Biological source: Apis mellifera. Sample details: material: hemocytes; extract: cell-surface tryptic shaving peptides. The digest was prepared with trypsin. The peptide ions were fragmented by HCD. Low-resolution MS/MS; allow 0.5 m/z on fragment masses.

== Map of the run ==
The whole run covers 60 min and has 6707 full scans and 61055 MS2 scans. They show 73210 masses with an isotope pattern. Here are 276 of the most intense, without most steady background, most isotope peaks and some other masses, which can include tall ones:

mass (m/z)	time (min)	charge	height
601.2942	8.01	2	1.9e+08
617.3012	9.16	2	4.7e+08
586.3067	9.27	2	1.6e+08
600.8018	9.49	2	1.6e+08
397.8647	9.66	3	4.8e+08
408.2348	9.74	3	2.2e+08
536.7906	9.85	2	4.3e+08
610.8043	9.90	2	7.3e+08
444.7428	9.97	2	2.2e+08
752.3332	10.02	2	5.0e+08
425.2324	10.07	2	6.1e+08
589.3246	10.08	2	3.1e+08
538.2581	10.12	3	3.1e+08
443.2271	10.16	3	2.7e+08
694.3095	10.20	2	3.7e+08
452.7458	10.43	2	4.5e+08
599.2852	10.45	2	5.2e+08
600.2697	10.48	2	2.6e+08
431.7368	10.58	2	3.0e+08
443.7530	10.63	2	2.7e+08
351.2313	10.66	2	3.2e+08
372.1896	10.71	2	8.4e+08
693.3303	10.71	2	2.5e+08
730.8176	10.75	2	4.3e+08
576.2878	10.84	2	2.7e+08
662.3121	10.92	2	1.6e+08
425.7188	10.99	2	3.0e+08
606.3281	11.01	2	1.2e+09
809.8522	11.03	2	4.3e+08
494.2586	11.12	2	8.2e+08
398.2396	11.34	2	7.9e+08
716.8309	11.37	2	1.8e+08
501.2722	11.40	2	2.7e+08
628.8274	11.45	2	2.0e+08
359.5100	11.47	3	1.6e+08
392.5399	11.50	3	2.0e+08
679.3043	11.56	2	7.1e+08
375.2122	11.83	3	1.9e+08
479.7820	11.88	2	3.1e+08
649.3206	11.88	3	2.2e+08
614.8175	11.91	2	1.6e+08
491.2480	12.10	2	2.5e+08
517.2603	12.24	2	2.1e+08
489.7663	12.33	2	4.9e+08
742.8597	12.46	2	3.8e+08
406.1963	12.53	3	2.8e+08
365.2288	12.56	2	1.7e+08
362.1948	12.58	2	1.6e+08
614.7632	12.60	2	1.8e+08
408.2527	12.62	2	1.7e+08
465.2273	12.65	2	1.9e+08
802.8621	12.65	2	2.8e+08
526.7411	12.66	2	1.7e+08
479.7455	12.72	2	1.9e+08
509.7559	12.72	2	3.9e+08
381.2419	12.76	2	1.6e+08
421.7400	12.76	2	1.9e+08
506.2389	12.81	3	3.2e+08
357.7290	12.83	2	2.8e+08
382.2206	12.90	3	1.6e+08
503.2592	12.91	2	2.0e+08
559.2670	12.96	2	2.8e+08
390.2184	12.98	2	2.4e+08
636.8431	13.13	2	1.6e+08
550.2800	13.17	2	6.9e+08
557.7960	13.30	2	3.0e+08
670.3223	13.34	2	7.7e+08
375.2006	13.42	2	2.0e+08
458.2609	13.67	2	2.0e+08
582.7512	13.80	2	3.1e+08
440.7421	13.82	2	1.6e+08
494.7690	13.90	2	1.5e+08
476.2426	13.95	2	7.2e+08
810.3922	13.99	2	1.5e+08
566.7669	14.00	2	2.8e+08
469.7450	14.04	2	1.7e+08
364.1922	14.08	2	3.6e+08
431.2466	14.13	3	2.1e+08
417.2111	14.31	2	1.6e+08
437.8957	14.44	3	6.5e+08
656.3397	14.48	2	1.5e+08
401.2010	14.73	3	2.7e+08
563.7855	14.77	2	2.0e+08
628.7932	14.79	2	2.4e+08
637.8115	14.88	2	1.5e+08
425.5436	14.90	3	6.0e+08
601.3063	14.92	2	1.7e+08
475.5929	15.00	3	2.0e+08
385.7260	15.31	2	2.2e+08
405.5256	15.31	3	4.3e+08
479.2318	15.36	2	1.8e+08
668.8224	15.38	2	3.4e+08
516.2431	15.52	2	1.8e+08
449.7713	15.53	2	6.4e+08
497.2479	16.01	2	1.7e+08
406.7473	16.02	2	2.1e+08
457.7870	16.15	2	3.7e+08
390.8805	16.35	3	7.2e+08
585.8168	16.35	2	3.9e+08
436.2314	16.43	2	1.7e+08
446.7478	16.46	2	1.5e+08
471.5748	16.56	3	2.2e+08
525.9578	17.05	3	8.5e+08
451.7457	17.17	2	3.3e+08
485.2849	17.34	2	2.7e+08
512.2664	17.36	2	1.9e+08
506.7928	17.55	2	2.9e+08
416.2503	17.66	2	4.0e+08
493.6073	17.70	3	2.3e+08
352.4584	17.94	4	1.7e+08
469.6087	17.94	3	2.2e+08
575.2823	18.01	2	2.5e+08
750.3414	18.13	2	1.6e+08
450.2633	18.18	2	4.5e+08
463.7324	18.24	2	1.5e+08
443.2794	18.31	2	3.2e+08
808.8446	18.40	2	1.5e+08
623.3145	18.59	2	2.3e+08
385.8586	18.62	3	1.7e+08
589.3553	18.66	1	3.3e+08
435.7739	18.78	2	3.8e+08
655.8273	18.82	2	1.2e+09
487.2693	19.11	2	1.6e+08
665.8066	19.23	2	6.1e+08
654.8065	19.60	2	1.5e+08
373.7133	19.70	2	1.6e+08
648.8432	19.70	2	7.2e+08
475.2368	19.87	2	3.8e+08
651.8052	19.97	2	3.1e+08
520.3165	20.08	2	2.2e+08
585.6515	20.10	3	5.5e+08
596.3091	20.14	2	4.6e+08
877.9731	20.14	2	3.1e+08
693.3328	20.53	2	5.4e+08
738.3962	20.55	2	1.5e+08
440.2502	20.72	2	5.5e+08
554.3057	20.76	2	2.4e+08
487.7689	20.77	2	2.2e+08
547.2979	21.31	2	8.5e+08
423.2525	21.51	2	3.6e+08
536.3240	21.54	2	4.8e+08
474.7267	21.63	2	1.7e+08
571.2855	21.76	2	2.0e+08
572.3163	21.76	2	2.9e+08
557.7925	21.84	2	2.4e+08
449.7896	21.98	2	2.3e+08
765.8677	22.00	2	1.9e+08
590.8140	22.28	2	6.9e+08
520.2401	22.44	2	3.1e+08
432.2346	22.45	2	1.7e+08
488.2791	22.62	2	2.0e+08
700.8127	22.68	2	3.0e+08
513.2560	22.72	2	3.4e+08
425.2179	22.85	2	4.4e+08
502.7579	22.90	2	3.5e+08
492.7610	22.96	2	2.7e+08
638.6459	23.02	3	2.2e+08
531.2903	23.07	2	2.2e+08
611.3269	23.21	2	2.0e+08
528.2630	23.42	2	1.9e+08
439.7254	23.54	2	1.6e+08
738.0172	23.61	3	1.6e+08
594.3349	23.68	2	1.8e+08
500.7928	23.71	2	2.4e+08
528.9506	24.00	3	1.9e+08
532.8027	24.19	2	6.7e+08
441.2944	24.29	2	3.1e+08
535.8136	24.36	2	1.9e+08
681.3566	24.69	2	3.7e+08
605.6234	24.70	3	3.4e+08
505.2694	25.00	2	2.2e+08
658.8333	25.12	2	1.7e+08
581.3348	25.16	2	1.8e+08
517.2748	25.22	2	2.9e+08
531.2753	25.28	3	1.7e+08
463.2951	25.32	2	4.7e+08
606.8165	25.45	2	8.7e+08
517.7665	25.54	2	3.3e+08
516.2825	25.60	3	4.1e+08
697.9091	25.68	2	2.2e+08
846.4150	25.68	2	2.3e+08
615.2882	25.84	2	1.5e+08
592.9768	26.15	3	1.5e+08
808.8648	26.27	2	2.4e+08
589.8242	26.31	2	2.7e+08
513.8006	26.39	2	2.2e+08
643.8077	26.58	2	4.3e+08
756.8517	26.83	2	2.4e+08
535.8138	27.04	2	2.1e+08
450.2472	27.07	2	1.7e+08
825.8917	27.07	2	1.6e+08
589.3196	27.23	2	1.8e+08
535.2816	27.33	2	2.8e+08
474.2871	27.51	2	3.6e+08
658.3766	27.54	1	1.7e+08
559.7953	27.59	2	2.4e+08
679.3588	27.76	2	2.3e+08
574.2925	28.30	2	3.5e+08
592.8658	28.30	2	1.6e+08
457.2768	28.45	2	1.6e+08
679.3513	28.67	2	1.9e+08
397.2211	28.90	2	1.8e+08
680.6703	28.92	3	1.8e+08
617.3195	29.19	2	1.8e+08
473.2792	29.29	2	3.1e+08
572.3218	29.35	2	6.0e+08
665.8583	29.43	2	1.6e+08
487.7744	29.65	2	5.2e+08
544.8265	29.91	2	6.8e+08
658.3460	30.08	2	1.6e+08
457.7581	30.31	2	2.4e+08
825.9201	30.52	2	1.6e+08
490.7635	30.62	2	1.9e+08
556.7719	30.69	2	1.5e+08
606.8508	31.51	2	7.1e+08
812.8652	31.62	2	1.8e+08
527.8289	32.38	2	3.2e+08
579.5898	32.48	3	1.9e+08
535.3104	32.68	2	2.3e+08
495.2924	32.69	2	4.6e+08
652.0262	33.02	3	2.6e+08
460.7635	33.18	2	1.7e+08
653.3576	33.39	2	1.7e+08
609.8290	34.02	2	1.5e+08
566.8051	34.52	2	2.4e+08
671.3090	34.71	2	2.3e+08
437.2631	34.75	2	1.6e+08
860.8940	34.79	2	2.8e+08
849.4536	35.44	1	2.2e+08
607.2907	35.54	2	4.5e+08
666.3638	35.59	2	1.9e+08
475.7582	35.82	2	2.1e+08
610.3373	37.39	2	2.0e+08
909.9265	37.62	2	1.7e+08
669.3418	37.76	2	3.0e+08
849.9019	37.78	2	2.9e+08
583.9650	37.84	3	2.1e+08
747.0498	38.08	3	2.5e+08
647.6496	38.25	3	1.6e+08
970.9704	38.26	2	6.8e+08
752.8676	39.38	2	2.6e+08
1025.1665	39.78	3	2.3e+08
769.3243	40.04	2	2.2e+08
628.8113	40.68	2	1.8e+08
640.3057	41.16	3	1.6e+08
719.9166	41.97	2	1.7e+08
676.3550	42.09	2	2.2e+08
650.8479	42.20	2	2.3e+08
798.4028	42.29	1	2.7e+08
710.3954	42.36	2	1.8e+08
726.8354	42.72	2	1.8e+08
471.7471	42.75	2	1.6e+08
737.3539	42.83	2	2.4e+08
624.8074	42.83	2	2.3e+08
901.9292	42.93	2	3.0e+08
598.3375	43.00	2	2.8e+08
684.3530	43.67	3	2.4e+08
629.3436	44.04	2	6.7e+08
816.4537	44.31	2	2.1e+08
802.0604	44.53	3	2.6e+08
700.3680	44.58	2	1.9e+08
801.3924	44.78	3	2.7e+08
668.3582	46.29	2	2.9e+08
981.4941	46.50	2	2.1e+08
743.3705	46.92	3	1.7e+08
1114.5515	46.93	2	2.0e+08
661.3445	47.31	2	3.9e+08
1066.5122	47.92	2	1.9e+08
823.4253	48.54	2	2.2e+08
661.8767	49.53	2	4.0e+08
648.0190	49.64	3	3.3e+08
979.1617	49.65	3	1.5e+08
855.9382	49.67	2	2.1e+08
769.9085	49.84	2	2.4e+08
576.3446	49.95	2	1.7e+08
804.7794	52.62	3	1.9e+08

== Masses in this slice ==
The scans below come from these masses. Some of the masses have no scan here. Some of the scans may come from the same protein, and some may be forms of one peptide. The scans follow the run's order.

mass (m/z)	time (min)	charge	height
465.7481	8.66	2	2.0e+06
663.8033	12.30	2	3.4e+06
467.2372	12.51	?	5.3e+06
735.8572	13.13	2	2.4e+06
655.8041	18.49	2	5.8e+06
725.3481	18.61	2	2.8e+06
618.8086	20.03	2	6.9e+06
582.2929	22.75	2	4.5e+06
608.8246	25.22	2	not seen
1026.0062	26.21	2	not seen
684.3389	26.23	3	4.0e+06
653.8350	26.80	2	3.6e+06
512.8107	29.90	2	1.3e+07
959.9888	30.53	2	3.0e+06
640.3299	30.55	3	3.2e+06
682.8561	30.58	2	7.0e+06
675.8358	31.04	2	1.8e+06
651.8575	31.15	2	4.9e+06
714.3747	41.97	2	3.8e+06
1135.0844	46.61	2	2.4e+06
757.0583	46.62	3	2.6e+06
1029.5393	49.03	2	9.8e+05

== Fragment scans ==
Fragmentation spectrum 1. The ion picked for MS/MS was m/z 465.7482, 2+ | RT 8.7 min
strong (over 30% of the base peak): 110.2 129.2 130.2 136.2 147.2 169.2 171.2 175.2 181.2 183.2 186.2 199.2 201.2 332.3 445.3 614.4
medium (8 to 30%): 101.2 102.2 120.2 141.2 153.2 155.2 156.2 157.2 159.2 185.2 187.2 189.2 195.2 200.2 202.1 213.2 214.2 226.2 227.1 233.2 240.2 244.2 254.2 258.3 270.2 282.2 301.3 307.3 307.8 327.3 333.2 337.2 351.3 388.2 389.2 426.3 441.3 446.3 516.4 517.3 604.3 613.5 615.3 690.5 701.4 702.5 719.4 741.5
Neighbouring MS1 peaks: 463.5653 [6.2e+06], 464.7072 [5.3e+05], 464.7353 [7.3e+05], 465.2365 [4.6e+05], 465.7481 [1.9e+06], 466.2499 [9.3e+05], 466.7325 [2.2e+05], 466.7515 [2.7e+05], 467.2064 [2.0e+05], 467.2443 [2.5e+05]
Labelled peaks: 147.2 (y1); 244.2 (y2); 301.3 (y3); 388.2 (y4); 129.2 (y1-H2O); 226.2 (y2-H2O); 102.2 (a1); 201.2 (a2)
Hits:
  EVSNISGPK - 85%

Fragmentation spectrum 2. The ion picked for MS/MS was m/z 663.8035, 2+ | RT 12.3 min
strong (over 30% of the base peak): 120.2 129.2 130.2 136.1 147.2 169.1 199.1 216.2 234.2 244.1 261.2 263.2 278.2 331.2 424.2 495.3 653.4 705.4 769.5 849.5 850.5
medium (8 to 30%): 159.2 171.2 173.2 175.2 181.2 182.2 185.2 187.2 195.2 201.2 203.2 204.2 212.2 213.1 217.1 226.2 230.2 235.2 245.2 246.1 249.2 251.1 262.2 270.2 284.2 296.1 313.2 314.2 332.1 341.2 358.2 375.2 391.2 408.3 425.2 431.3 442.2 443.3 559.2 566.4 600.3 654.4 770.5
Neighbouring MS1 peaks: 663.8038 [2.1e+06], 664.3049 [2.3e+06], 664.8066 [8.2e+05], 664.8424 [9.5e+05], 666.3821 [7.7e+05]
Labelled peaks: 147.2 (y1); 261.2 (y2); 408.3 (y3); 495.3 (y4); 566.4 (y5); 653.4 (y6); 849.5 (y8); 216.2 (b2); 331.2 (b3); 129.2 (y1-H2O); 391.2 (y3-NH3); 199.1 (b2-NH3); 313.2 (b3-H2O); 120.2 (F immonium); 654.4 (y6 iso1); 850.5 (y8 iso1)
Hits:
  SQDM[Oxidation]PVSASFNK - 99%

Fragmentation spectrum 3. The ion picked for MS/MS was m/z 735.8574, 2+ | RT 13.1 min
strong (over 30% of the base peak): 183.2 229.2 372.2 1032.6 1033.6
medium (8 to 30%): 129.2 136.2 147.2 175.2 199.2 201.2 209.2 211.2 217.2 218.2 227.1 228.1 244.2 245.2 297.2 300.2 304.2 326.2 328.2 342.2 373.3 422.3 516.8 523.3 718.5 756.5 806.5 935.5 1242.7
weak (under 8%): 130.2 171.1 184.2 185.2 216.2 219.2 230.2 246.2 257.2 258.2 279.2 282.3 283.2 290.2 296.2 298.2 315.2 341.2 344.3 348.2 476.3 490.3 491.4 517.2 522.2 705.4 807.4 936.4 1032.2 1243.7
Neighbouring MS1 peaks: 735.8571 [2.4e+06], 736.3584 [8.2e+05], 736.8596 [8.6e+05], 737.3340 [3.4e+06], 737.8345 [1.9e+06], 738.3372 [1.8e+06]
Labelled peaks: 175.2 (y1); 304.2 (y2); 705.4 (y6); 806.5 (y7); 935.5 (y8); 1032.6 (y9); 516.8 (y9++); 1242.7 (y11); 229.2 (b2); 326.2 (b3); 344.3 (y6-H2O++); 211.2 (b2-H2O); 422.3 (b4-NH3); 201.2 (a2); 807.4 (y7 iso1); 936.4 (y8 iso1); 1033.6 (y9 iso1); 1243.7 (y11 iso1)
Hits:
  VEPIPETSNAEER - 99%

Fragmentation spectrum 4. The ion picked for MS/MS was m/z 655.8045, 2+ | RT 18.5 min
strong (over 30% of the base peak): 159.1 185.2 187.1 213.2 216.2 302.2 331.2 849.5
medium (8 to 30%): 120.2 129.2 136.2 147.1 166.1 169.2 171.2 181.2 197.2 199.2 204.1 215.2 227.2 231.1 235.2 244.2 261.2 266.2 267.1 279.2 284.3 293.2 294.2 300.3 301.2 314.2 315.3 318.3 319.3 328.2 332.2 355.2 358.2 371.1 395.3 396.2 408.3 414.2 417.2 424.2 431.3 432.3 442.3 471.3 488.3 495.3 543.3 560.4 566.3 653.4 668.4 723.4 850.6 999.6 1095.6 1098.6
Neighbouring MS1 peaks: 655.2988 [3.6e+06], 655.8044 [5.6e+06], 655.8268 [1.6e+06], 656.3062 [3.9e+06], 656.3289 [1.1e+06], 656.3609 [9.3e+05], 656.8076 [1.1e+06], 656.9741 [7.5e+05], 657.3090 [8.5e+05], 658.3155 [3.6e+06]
Against scan 2, the neutral mass is about 16.00 Da lighter. Recurring here: scan 2's b3, y1, y2, y3, y4, y5, y6 and y8.
Labelled peaks: 147.1 (y1); 261.2 (y2); 408.3 (y3); 495.3 (y4); 566.3 (y5); 653.4 (y6); 849.5 (y8); 1095.6 (y10); 216.2 (b2); 331.2 (b3); 129.2 (y1-H2O); 244.2 (y2-NH3); 199.2 (b2-NH3); 314.2 (b3-NH3); 120.2 (F immonium); 850.6 (y8 iso1)
Hits:
  SQDMPVSASFNK - 99%

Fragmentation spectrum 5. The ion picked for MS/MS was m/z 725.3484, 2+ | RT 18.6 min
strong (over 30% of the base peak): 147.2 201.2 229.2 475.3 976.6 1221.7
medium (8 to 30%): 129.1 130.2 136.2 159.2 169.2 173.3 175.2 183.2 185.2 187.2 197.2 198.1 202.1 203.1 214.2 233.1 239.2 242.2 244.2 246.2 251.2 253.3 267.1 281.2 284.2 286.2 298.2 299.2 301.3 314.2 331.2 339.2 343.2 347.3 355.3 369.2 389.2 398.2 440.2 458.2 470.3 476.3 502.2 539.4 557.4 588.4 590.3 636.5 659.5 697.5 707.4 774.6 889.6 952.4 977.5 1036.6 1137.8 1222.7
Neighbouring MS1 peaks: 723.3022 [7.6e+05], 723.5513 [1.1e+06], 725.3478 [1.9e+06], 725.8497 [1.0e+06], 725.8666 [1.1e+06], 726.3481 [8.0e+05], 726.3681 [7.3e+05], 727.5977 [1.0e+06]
Labelled peaks: 147.2 (y1); 246.2 (y2); 347.3 (y3); 475.3 (y4); 588.4 (y5); 659.5 (y6); 774.6 (y7); 889.6 (y8); 976.6 (y9); 1221.7 (y12); 229.2 (b2); 286.2 (b3); 343.2 (b4); 201.2 (a2); 476.3 (y4 iso1); 977.5 (y9 iso1); 1222.7 (y12 iso1)
Hits:
  VEGGMSDDALQTVK - 99%

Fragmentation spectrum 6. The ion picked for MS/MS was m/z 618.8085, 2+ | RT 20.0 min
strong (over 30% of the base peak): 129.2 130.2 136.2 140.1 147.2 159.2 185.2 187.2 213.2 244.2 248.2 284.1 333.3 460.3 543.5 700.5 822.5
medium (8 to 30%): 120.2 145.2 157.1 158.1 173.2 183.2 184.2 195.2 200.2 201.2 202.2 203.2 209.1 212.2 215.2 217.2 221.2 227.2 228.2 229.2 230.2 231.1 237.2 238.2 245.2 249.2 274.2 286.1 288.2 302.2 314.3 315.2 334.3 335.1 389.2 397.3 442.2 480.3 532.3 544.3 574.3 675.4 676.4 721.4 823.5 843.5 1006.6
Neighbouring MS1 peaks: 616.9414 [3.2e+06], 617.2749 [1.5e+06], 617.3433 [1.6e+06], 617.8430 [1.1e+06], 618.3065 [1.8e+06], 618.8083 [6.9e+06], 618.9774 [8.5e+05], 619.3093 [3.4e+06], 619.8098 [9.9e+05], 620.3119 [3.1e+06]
Labelled peaks: 147.2 (y1); 248.2 (y2); 460.3 (y4); 574.3 (y5); 721.4 (y6); 822.5 (y7); 1006.6 (y9); 231.1 (b2); 302.2 (b3); 129.2 (y1-H2O); 230.2 (y2-H2O); 442.2 (y4-H2O); 213.2 (b2-H2O); 284.1 (b3-H2O); 397.3 (b4-H2O); 203.2 (a2); 274.2 (a3); 120.2 (F immonium); 823.5 (y7 iso1)
Hits:
  ETALTFNPDTK - 99%

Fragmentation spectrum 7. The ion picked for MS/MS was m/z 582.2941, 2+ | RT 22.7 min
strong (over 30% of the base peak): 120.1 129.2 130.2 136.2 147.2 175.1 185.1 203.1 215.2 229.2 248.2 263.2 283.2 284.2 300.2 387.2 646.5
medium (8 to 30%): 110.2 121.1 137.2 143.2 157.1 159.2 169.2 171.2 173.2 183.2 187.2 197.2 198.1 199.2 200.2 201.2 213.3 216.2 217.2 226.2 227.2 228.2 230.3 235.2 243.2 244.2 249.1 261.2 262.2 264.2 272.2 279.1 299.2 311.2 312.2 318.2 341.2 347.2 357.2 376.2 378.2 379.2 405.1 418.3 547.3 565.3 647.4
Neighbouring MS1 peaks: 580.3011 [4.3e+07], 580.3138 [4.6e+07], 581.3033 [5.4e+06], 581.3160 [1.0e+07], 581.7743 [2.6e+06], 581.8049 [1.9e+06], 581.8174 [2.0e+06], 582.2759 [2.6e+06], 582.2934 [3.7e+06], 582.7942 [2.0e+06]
Labelled peaks: 147.2 (y1); 248.2 (y2); 347.2 (y3); 418.3 (y4); 547.3 (y5); 646.5 (y6); 203.1 (b2); 318.2 (b3); 405.1 (b4); 129.2 (y1-H2O); 185.1 (b2-H2O); 300.2 (b3-H2O); 387.2 (b4-H2O); 175.1 (a2); 647.4 (y6 iso1)
Hits:
  DSDSIVEAVTK - 99%

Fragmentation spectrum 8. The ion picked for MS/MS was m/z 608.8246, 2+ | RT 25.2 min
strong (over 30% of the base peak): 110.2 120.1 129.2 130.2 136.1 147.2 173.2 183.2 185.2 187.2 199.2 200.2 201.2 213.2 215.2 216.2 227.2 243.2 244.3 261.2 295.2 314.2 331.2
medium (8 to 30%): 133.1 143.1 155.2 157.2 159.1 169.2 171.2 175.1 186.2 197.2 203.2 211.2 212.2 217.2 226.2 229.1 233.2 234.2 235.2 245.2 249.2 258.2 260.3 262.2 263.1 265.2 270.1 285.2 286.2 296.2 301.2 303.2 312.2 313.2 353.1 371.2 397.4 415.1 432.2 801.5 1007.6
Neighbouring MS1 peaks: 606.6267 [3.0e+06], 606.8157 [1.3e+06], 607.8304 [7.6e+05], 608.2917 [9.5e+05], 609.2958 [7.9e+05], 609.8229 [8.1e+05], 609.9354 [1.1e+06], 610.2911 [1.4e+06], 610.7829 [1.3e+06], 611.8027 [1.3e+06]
Labelled peaks: 147.2 (y1); 331.2 (y3); 801.5 (y7); 303.2 (b3); 129.2 (y1-H2O); 226.2 (y2-H2O); 313.2 (y3-H2O); 199.2 (b2-NH3); 285.2 (b3-H2O); 286.2 (b3-NH3)
Hits:
  TNSLEEIVSPK - 99%

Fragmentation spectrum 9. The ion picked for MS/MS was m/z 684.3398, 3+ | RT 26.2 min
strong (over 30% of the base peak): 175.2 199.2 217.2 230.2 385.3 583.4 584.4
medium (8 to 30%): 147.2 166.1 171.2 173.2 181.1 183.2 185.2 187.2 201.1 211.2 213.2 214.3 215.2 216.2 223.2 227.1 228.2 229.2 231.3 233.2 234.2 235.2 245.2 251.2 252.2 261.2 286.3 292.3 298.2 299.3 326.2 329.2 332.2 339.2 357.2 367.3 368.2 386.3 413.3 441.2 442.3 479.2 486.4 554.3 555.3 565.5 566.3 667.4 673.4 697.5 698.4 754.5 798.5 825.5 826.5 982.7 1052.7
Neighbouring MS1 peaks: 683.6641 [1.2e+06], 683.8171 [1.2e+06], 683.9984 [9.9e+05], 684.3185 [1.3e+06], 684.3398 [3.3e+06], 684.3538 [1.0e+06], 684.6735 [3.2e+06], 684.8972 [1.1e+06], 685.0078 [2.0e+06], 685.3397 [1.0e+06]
Labelled peaks: 175.2 (y1); 385.3 (y3); 486.4 (y4); 583.4 (y5); 292.3 (y5++); 697.5 (y6); 798.5 (y7); 245.2 (b2); 230.2 (b4++); 367.3 (y3-H2O); 565.5 (y5-H2O); 227.1 (b2-H2O); 326.2 (b3-H2O); 441.2 (b4-H2O); 554.3 (b5-H2O); 667.4 (b6-H2O); 217.2 (a2); 386.3 (y3 iso1); 584.4 (y5 iso1)
Hits:
  EDVDLIHNESTTNPTPIR - 90%

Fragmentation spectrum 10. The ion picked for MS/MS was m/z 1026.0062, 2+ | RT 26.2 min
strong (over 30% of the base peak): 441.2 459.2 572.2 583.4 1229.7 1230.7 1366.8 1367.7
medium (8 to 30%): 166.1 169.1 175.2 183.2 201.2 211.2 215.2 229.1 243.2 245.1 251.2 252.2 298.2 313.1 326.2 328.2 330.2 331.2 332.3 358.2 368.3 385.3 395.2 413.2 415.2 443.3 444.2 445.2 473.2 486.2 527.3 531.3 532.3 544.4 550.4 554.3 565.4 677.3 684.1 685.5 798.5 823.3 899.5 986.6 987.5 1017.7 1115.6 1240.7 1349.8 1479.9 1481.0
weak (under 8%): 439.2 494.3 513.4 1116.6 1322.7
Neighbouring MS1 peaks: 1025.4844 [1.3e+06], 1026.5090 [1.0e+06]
The same neutral mass as scan 9, at another charge and at about the same time. Recurring here: that scan's b2, y1, y3, y4, y5 and y7.
Labelled peaks: 175.2 (y1); 385.3 (y3); 486.2 (y4); 583.4 (y5); 798.5 (y7); 899.5 (y8); 986.6 (y9); 1115.6 (y10); 1229.7 (y11); 1366.8 (y12); 684.1 (y12++); 1479.9 (y13); 245.1 (b2); 459.2 (b4); 572.2 (b5); 685.5 (b6); 368.3 (y3-NH3); 565.4 (y5-H2O); 326.2 (b3-H2O); 441.2 (b4-H2O); 554.3 (b5-H2O); 544.4 (a5); 987.5 (y9 iso1); 1116.6 (y10 iso1); 1230.7 (y11 iso1); 1367.7 (y12 iso1); 1481.0 (y13 iso1)
Hits:
  EDVDLIHNESTTNPTPIR - 99%

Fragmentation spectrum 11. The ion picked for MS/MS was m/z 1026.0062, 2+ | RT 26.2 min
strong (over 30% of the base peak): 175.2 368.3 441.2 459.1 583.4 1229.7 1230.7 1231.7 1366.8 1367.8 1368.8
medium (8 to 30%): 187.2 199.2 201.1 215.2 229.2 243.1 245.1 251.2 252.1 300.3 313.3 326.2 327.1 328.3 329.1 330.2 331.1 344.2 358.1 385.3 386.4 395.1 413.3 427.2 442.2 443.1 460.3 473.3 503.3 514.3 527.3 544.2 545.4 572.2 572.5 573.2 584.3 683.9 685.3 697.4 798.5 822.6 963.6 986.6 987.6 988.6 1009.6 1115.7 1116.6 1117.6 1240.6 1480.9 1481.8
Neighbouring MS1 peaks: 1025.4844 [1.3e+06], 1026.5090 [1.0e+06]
The same precursor as scan 10 and at about the same time. Shared peaks include scan 10's y3, y5, y7, y9, y10, y11, y12 and y12++.
Labelled peaks: 175.2 (y1); 385.3 (y3); 583.4 (y5); 697.4 (y6); 798.5 (y7); 986.6 (y9); 1115.7 (y10); 1229.7 (y11); 1366.8 (y12); 683.9 (y12++); 245.1 (b2); 344.2 (b3); 459.1 (b4); 572.2 (b5); 685.3 (b6); 822.6 (b7); 368.3 (y3-NH3); 326.2 (b3-H2O); 441.2 (b4-H2O); 544.2 (a5); 442.2 (b4-H2O iso1); 460.3 (b4 iso1); 584.3 (y5 iso1)
Hits:
  EDVDLIHNESTTNPTPIR - 99%

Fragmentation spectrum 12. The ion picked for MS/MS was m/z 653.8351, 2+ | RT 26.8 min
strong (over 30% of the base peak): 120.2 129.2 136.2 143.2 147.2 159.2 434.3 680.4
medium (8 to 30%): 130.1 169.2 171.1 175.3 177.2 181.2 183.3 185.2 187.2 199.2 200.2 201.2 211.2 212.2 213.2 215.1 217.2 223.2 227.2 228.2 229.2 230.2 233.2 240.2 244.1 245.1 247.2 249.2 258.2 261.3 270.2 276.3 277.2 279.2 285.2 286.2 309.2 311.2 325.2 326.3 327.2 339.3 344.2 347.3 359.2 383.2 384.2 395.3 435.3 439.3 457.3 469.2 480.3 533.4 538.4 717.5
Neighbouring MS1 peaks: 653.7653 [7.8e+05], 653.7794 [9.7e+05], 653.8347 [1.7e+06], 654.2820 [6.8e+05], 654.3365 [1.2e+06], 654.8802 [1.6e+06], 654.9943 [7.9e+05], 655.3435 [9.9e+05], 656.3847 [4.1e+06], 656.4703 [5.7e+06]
Labelled peaks: 147.2 (y1); 276.3 (y2); 347.3 (y3); 434.3 (y4); 533.4 (y5); 680.4 (y6); 171.1 (b2); 286.2 (b3); 129.2 (y1-H2O); 383.2 (b4-NH3); 143.2 (a2); 258.2 (a3 or y2-H2O); 120.2 (F immonium); 435.3 (y4 iso1)
Hits:
  GIDNNIFVSAEK - 99%

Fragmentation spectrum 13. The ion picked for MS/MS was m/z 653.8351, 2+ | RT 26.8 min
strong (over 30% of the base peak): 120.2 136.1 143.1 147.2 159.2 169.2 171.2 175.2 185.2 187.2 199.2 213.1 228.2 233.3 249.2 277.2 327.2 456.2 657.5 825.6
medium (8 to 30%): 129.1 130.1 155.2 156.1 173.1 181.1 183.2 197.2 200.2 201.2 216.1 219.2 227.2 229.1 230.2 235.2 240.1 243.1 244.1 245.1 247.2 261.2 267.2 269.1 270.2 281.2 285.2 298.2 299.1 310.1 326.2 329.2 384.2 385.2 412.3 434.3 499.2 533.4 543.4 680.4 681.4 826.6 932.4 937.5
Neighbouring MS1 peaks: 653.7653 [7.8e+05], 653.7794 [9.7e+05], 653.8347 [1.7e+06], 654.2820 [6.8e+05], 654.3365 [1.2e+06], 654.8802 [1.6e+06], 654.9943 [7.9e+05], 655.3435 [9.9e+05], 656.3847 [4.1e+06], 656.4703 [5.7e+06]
Same precursor as scan 12 and at about the same time. Recurring here: scan 12's b2, y1, y4, y5 and y6.
Labelled peaks: 147.2 (y1); 434.3 (y4); 533.4 (y5); 680.4 (y6); 171.2 (b2); 129.1 (y1-H2O); 329.2 (y3-H2O); 143.1 (a2); 120.2 (F immonium)
Hits:
  GIDNNIFVSAEK - 90%

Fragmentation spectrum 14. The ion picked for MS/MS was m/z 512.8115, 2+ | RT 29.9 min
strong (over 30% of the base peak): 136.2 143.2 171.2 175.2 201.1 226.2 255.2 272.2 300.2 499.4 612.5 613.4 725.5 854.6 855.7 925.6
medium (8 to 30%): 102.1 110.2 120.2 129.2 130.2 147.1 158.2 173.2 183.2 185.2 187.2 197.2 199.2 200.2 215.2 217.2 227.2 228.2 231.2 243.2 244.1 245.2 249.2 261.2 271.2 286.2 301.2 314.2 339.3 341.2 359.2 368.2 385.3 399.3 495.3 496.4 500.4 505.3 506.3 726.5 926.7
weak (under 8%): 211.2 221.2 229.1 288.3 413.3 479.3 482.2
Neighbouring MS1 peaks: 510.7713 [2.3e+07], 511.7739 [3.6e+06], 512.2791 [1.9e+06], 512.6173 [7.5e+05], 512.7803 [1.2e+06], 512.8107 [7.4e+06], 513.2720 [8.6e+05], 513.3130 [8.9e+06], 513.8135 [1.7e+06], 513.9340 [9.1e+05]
Labelled peaks: 175.2 (y1); 385.3 (y3); 499.4 (y4); 612.5 (y5); 725.5 (y6); 854.6 (y7); 925.6 (y8); 171.2 (b2); 300.2 (b3); 413.3 (b4); 158.2 (y1-NH3); 255.2 (y2-NH3); 482.2 (y4-NH3); 143.2 (a2); 272.2 (y2 or a3); 500.4 (y4 iso1); 613.4 (y5 iso1); 726.5 (y6 iso1); 855.7 (y7 iso1); 926.7 (y8 iso1)
Hits:
  VAEILNIPR - 99%

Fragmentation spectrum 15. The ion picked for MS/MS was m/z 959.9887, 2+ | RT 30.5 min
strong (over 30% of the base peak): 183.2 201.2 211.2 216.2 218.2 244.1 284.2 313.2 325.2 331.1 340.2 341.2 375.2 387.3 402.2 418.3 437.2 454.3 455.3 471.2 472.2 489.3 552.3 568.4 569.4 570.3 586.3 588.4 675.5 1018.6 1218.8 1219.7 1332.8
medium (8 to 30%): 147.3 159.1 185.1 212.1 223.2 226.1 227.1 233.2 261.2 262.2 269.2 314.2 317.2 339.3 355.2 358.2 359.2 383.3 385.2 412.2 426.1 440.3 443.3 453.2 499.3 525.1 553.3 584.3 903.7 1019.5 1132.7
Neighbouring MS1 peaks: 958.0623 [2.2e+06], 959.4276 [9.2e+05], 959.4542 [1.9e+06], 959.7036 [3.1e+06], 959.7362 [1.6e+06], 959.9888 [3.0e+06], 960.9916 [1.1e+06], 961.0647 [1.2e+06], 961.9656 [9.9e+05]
Labelled peaks: 147.3 (y1); 218.2 (y2); 317.2 (y3); 418.3 (y4); 675.5 (y7); 903.7 (y9); 1018.6 (y10); 1218.8 (y12); 159.1 (b2); 402.2 (b4); 489.3 (b5); 443.3 (y9-H2O++); 269.2 (b3-H2O); 385.2 (b4-NH3); 471.2 (b5-H2O); 472.2 (b5-NH3); 588.4 (y6 or b6); 1219.7 (y12 iso1)
Hits:
  ASQDSVISIDNNSGLTVAK - 99%

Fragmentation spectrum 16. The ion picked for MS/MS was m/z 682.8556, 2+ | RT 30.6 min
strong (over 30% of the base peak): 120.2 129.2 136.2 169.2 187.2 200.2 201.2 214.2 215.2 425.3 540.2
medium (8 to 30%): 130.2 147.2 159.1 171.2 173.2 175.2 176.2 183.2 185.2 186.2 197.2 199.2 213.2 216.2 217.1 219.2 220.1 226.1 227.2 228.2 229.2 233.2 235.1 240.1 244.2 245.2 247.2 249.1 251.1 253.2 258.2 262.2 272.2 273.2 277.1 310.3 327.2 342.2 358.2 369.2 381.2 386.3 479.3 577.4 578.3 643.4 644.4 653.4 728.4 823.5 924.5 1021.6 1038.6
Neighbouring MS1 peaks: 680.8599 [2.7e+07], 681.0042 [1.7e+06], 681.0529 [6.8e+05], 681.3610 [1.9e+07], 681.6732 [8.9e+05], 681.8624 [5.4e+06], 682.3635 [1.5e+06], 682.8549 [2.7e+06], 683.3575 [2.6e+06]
Labelled peaks: 147.2 (y1); 262.2 (y2); 425.3 (y3); 540.2 (y4); 653.4 (y5); 823.5 (y7); 924.5 (y8); 1038.6 (y9); 214.2 (b2); 327.2 (b3); 129.2 (y1-H2O); 244.2 (y2-H2O); 245.2 (y2-NH3); 1021.6 (y9-NH3); 197.2 (b2-NH3); 310.3 (b3-NH3); 186.2 (a2); 136.2 (Y immonium)
Hits:
  VNINTGLIDYDK - 99%

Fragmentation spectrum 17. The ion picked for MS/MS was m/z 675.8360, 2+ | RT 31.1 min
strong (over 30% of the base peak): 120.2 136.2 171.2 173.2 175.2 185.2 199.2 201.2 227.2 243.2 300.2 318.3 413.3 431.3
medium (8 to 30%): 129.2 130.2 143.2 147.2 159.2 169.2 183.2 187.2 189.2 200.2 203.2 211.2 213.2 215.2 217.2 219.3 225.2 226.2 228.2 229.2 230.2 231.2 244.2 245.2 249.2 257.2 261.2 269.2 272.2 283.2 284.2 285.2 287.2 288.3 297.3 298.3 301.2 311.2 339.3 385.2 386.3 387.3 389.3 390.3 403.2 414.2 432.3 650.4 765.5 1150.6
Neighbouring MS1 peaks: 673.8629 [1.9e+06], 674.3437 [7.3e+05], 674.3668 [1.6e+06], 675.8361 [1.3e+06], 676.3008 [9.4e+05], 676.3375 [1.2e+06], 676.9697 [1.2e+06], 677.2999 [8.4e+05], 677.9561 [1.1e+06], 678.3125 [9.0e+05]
Labelled peaks: 175.2 (y1); 650.4 (y5); 765.5 (y6); 1150.6 (y10); 201.2 (b2); 285.2 (y2-H2O); 183.2 (b2-H2O); 413.3 (b4-NH3); 173.2 (a2); 288.3 (a3); 120.2 (F immonium)
Hits:
  SIDNGVDSFLQR - 70%
  SDSLKVSSNNGNK selected as M+1 - 10%
The fragments do not clearly separate these candidates.

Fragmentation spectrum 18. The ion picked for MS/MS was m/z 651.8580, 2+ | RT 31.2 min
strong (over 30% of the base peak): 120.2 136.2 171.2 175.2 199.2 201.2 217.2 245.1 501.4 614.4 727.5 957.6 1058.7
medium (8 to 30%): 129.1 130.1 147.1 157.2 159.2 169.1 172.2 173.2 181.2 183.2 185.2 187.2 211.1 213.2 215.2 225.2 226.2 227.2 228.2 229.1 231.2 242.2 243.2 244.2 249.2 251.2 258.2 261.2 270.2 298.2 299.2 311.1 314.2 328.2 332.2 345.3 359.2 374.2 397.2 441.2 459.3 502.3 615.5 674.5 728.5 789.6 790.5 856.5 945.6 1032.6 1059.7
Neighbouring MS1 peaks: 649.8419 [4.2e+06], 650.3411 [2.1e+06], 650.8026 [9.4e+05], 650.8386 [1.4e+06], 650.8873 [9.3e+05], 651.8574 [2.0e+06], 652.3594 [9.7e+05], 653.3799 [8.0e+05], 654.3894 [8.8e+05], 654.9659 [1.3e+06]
Labelled peaks: 175.2 (y1); 501.4 (y5); 614.4 (y6); 727.5 (y7); 856.5 (y8); 957.6 (y9); 1058.7 (y10); 245.1 (b2); 157.2 (y1-H2O); 227.2 (b2-H2O); 328.2 (b3-H2O); 217.2 (a2); 502.3 (y5 iso1); 615.5 (y6 iso1); 728.5 (y7 iso1); 1059.7 (y10 iso1)
Hits:
  MLTTEIIPTAGR - 99%

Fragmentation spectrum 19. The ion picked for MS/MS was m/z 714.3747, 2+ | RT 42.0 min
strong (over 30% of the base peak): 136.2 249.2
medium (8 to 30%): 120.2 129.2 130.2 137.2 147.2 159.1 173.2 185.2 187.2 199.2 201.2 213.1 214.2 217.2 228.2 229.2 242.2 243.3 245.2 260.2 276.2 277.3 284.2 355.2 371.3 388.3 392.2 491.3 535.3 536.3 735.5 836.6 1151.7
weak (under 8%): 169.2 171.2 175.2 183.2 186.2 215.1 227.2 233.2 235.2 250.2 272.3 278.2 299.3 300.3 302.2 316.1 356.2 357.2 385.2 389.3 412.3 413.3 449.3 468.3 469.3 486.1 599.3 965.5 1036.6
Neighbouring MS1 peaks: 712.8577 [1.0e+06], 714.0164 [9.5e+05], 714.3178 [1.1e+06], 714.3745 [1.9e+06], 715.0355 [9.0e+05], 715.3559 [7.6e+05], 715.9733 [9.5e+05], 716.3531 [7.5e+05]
Labelled peaks: 147.2 (y1); 260.2 (y2); 388.3 (y3); 535.3 (y4); 735.5 (y6); 836.6 (y7); 965.5 (y8); 1036.6 (y9); 1151.7 (y10); 277.3 (b2); 392.2 (b3); 129.2 (y1-H2O); 242.2 (y2-H2O); 243.3 (y2-NH3); 371.3 (y3-NH3); 249.2 (a2); 120.2 (F immonium)
Hits:
  YLDAETSIFQLK - 99%

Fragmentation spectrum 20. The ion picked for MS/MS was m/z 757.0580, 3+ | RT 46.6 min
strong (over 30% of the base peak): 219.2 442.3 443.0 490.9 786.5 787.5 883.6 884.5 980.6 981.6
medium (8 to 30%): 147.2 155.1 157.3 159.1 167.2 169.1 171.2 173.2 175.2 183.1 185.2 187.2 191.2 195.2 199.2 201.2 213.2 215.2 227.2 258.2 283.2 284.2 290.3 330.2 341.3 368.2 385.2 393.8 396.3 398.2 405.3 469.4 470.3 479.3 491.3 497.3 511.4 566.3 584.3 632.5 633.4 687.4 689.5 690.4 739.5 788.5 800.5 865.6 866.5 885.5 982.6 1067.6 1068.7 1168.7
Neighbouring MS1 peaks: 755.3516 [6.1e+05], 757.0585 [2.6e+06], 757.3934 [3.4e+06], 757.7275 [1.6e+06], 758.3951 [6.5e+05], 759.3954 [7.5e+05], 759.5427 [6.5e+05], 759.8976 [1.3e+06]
Labelled peaks: 175.2 (y1); 632.5 (y6); 689.5 (y7); 786.5 (y8); 393.8 (y8++); 883.6 (y9); 442.3 (y9++); 980.6 (y10); 490.9 (y10++); 1067.6 (y11); 1168.7 (y12); 219.2 (b2); 290.3 (b3); 405.3 (b4); 687.4 (b8); 800.5 (b9); 865.6 (y9-H2O); 866.5 (y9-NH3); 201.2 (b2-H2O); 191.2 (a2); 633.4 (y6 iso1); 690.4 (y7 iso1); 787.5 (y8 iso1); 981.6 (y10 iso1); 1068.7 (y11 iso1)
Hits:
  FAADPAGGLTSLTSPPPGPGFGVR - 99%

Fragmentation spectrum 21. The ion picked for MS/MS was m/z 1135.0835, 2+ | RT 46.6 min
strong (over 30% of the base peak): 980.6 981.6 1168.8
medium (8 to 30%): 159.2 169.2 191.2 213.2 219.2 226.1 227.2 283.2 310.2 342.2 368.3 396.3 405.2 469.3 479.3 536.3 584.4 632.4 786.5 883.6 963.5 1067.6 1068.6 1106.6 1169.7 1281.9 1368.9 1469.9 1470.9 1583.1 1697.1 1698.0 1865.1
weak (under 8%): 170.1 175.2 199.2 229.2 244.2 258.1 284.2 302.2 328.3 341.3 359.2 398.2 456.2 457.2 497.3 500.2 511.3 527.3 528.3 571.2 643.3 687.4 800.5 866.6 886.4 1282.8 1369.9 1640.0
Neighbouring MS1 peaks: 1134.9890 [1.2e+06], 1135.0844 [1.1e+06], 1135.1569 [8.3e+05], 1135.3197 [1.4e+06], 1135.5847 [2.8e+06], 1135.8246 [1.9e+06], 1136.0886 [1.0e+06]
Same neutral mass as scan 20, at another charge and at about the same time. Shared peaks include that scan's b9, y1, y6, y8, y9, y10, y11 and y12.
Labelled peaks: 175.2 (y1); 632.4 (y6); 786.5 (y8); 883.6 (y9); 980.6 (y10); 1067.6 (y11); 1168.8 (y12); 1281.9 (y13); 1368.9 (y14); 1469.9 (y15); 1583.1 (y16); 1640.0 (y17); 1697.1 (y18); 1865.1 (y20); 219.2 (b2); 405.2 (b4); 687.4 (b8); 800.5 (b9); 866.6 (y9-NH3); 963.5 (y10-NH3); 191.2 (a2); 981.6 (y10 iso1); 1068.6 (y11 iso1); 1169.7 (y12 iso1); 1282.8 (y13 iso1); 1369.9 (y14 iso1); 1470.9 (y15 iso1); 1698.0 (y18 iso1)
Hits:
  FAADPAGGLTSLTSPPPGPGFGVR - 99%

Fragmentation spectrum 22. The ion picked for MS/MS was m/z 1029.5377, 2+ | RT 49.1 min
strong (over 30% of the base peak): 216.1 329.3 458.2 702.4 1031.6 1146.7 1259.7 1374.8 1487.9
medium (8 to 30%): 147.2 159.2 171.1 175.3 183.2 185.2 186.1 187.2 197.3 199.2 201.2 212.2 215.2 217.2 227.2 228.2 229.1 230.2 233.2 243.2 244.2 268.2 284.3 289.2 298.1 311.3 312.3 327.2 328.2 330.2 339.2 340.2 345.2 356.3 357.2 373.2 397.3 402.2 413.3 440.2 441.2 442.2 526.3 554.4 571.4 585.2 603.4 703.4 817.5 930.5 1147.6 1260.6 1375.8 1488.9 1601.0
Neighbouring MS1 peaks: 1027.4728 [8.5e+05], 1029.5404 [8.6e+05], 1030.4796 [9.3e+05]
Labelled peaks: 175.3 (y1); 289.2 (y2); 402.2 (y3); 603.4 (y5); 702.4 (y6); 817.5 (y7); 930.5 (y8); 1031.6 (y9); 1146.7 (y10); 1259.7 (y11); 1374.8 (y12); 1487.9 (y13); 1601.0 (y14); 216.1 (b2); 329.3 (b3); 458.2 (b4); 571.4 (b5); 199.2 (b2-NH3); 311.3 (b3-H2O); 312.3 (b3-NH3); 441.2 (b4-NH3); 554.4 (b5-NH3); 703.4 (y6 iso1); 1147.6 (y10 iso1); 1260.6 (y11 iso1); 1375.8 (y12 iso1); 1488.9 (y13 iso1)
Hits:
  TNIEIIDLDTIDVSNLNR - 99%

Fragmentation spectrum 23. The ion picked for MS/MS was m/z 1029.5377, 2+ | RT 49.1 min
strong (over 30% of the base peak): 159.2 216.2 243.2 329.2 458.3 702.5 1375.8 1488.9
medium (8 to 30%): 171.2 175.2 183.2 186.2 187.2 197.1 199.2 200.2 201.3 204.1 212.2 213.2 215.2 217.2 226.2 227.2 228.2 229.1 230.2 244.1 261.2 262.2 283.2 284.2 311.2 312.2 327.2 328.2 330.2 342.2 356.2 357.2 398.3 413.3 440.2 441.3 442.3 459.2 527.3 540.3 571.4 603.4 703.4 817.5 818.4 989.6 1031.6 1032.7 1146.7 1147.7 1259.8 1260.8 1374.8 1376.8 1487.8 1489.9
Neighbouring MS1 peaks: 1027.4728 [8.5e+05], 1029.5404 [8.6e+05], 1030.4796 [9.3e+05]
Same precursor as scan 22 and at about the same time. Recurring here: scan 22's y5, y6, y7, y9, y10, y11, y12 and y13.
Labelled peaks: 175.2 (y1); 603.4 (y5); 702.5 (y6); 817.5 (y7); 1031.6 (y9); 1146.7 (y10); 1259.8 (y11); 1374.8 (y12); 1487.8 (y13); 216.2 (b2); 329.2 (b3); 458.3 (b4); 571.4 (b5); 199.2 (b2-NH3); 311.2 (b3-H2O); 312.2 (b3-NH3); 440.2 (b4-H2O); 441.3 (b4-NH3); 459.2 (b4 iso1); 703.4 (y6 iso1); 1032.7 (y9 iso1); 1147.7 (y10 iso1)
Hits:
  TNIEIIDLDTIDVSNLNR - 99%

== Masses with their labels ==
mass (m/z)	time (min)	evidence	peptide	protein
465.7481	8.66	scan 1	EVSNISGPK	Serine hydroxymethyltransferase (A0A7M7GR85)
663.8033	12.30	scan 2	SQDM[Oxidation]PVSASFNK	Uncharacterized protein LOC410829 isoform X1 (A0A7M7MWZ2)
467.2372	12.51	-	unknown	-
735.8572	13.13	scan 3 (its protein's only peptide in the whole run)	VEPIPETSNAEER	Zinc finger protein 578 (A0A7M7GKA9) (rests on one peptide)
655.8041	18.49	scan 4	SQDMPVSASFNK	Uncharacterized protein LOC410829 isoform X1 (A0A7M7MWZ2)
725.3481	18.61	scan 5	VEGGMSDDALQTVK	Uncharacterized protein LOC410829 isoform X1 (A0A7M7MWZ2)
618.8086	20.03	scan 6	ETALTFNPDTK	SUMO-activating enzyme subunit (A0A7M7GWB3)
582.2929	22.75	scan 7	DSDSIVEAVTK	NADH dehydrogenase [ubiquinone] flavoprotein 2, mitochondrial (A0A7M7R5R1)
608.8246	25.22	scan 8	TNSLEEIVSPK	SUMO-activating enzyme subunit (A0A7M7GWB3)
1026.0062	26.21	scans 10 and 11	EDVDLIHNESTTNPTPIR	Uncharacterized protein LOC410829 isoform X1 (A0A7M7MWZ2)
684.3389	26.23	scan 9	EDVDLIHNESTTNPTPIR	Uncharacterized protein LOC410829 isoform X1 (A0A7M7MWZ2)
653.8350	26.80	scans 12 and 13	GIDNNIFVSAEK	CCAAT/enhancer-binding protein zeta (A0A7M7GJF7)
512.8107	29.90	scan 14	VAEILNIPR	NADH dehydrogenase [ubiquinone] flavoprotein 2, mitochondrial (A0A7M7R5R1)
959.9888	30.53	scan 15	ASQDSVISIDNNSGLTVAK	Uncharacterized protein LOC410829 isoform X1 (A0A7M7MWZ2)
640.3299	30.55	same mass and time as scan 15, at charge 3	ASQDSVISIDNNSGLTVAK	Uncharacterized protein LOC410829 isoform X1 (A0A7M7MWZ2)
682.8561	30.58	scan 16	VNINTGLIDYDK	Serine hydroxymethyltransferase (A0A7M7GR85)
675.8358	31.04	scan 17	SIDNGVDSFLQR (uncertain)	Uncharacterized protein LOC410829 isoform X1 (A0A7M7MWZ2), if the peptide is right
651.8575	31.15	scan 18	MLTTEIIPTAGR	Uncharacterized protein LOC410829 isoform X1 (A0A7M7MWZ2)
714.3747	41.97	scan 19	YLDAETSIFQLK	CCAAT/enhancer-binding protein zeta (A0A7M7GJF7)
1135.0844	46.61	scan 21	FAADPAGGLTSLTSPPPGPGFGVR	NADH dehydrogenase [ubiquinone] flavoprotein 2, mitochondrial (A0A7M7R5R1)
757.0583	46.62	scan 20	FAADPAGGLTSLTSPPPGPGFGVR	NADH dehydrogenase [ubiquinone] flavoprotein 2, mitochondrial (A0A7M7R5R1)
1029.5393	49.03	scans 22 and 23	TNIEIIDLDTIDVSNLNR	SUMO-activating enzyme subunit (A0A7M7GWB3)

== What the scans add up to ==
- Scans 1 and 16: 2 peptides of Serine hydroxymethyltransferase (411796, A0A7M7GR85). These scans cover residues 237-248 and 496-504 of its 544 residues.
- Scans 2, 4, 5, 9, 10, 11, 15 and 18: 5 peptides of Uncharacterized protein LOC410829 isoform X1 (LOC410829, A0A7M7MWZ2). These scans cover residues 3210-3246, 3715-3728, 3772-3783 and 3993-4004 of its 4067 residues. Scan 17 may belong here too.
- Scans 6, 8, 22 and 23: 3 peptides of SUMO-activating enzyme subunit (409191, A0A7M7GWB3). These scans cover residues 44-61, 80-90 and 604-614 of its 671 residues.
- Scans 7, 14, 20 and 21: 3 peptides of NADH dehydrogenase [ubiquinone] flavoprotein 2, mitochondrial (409793, A0A7M7R5R1). These scans cover residues 94-102, 137-147 and 217-240 of its 243 residues.
- Scans 12, 13 and 19: 2 peptides of CCAAT/enhancer-binding protein zeta (100578014, A0A7M7GJF7). These scans cover residues 38-49 and 783-794 of its 860 residues.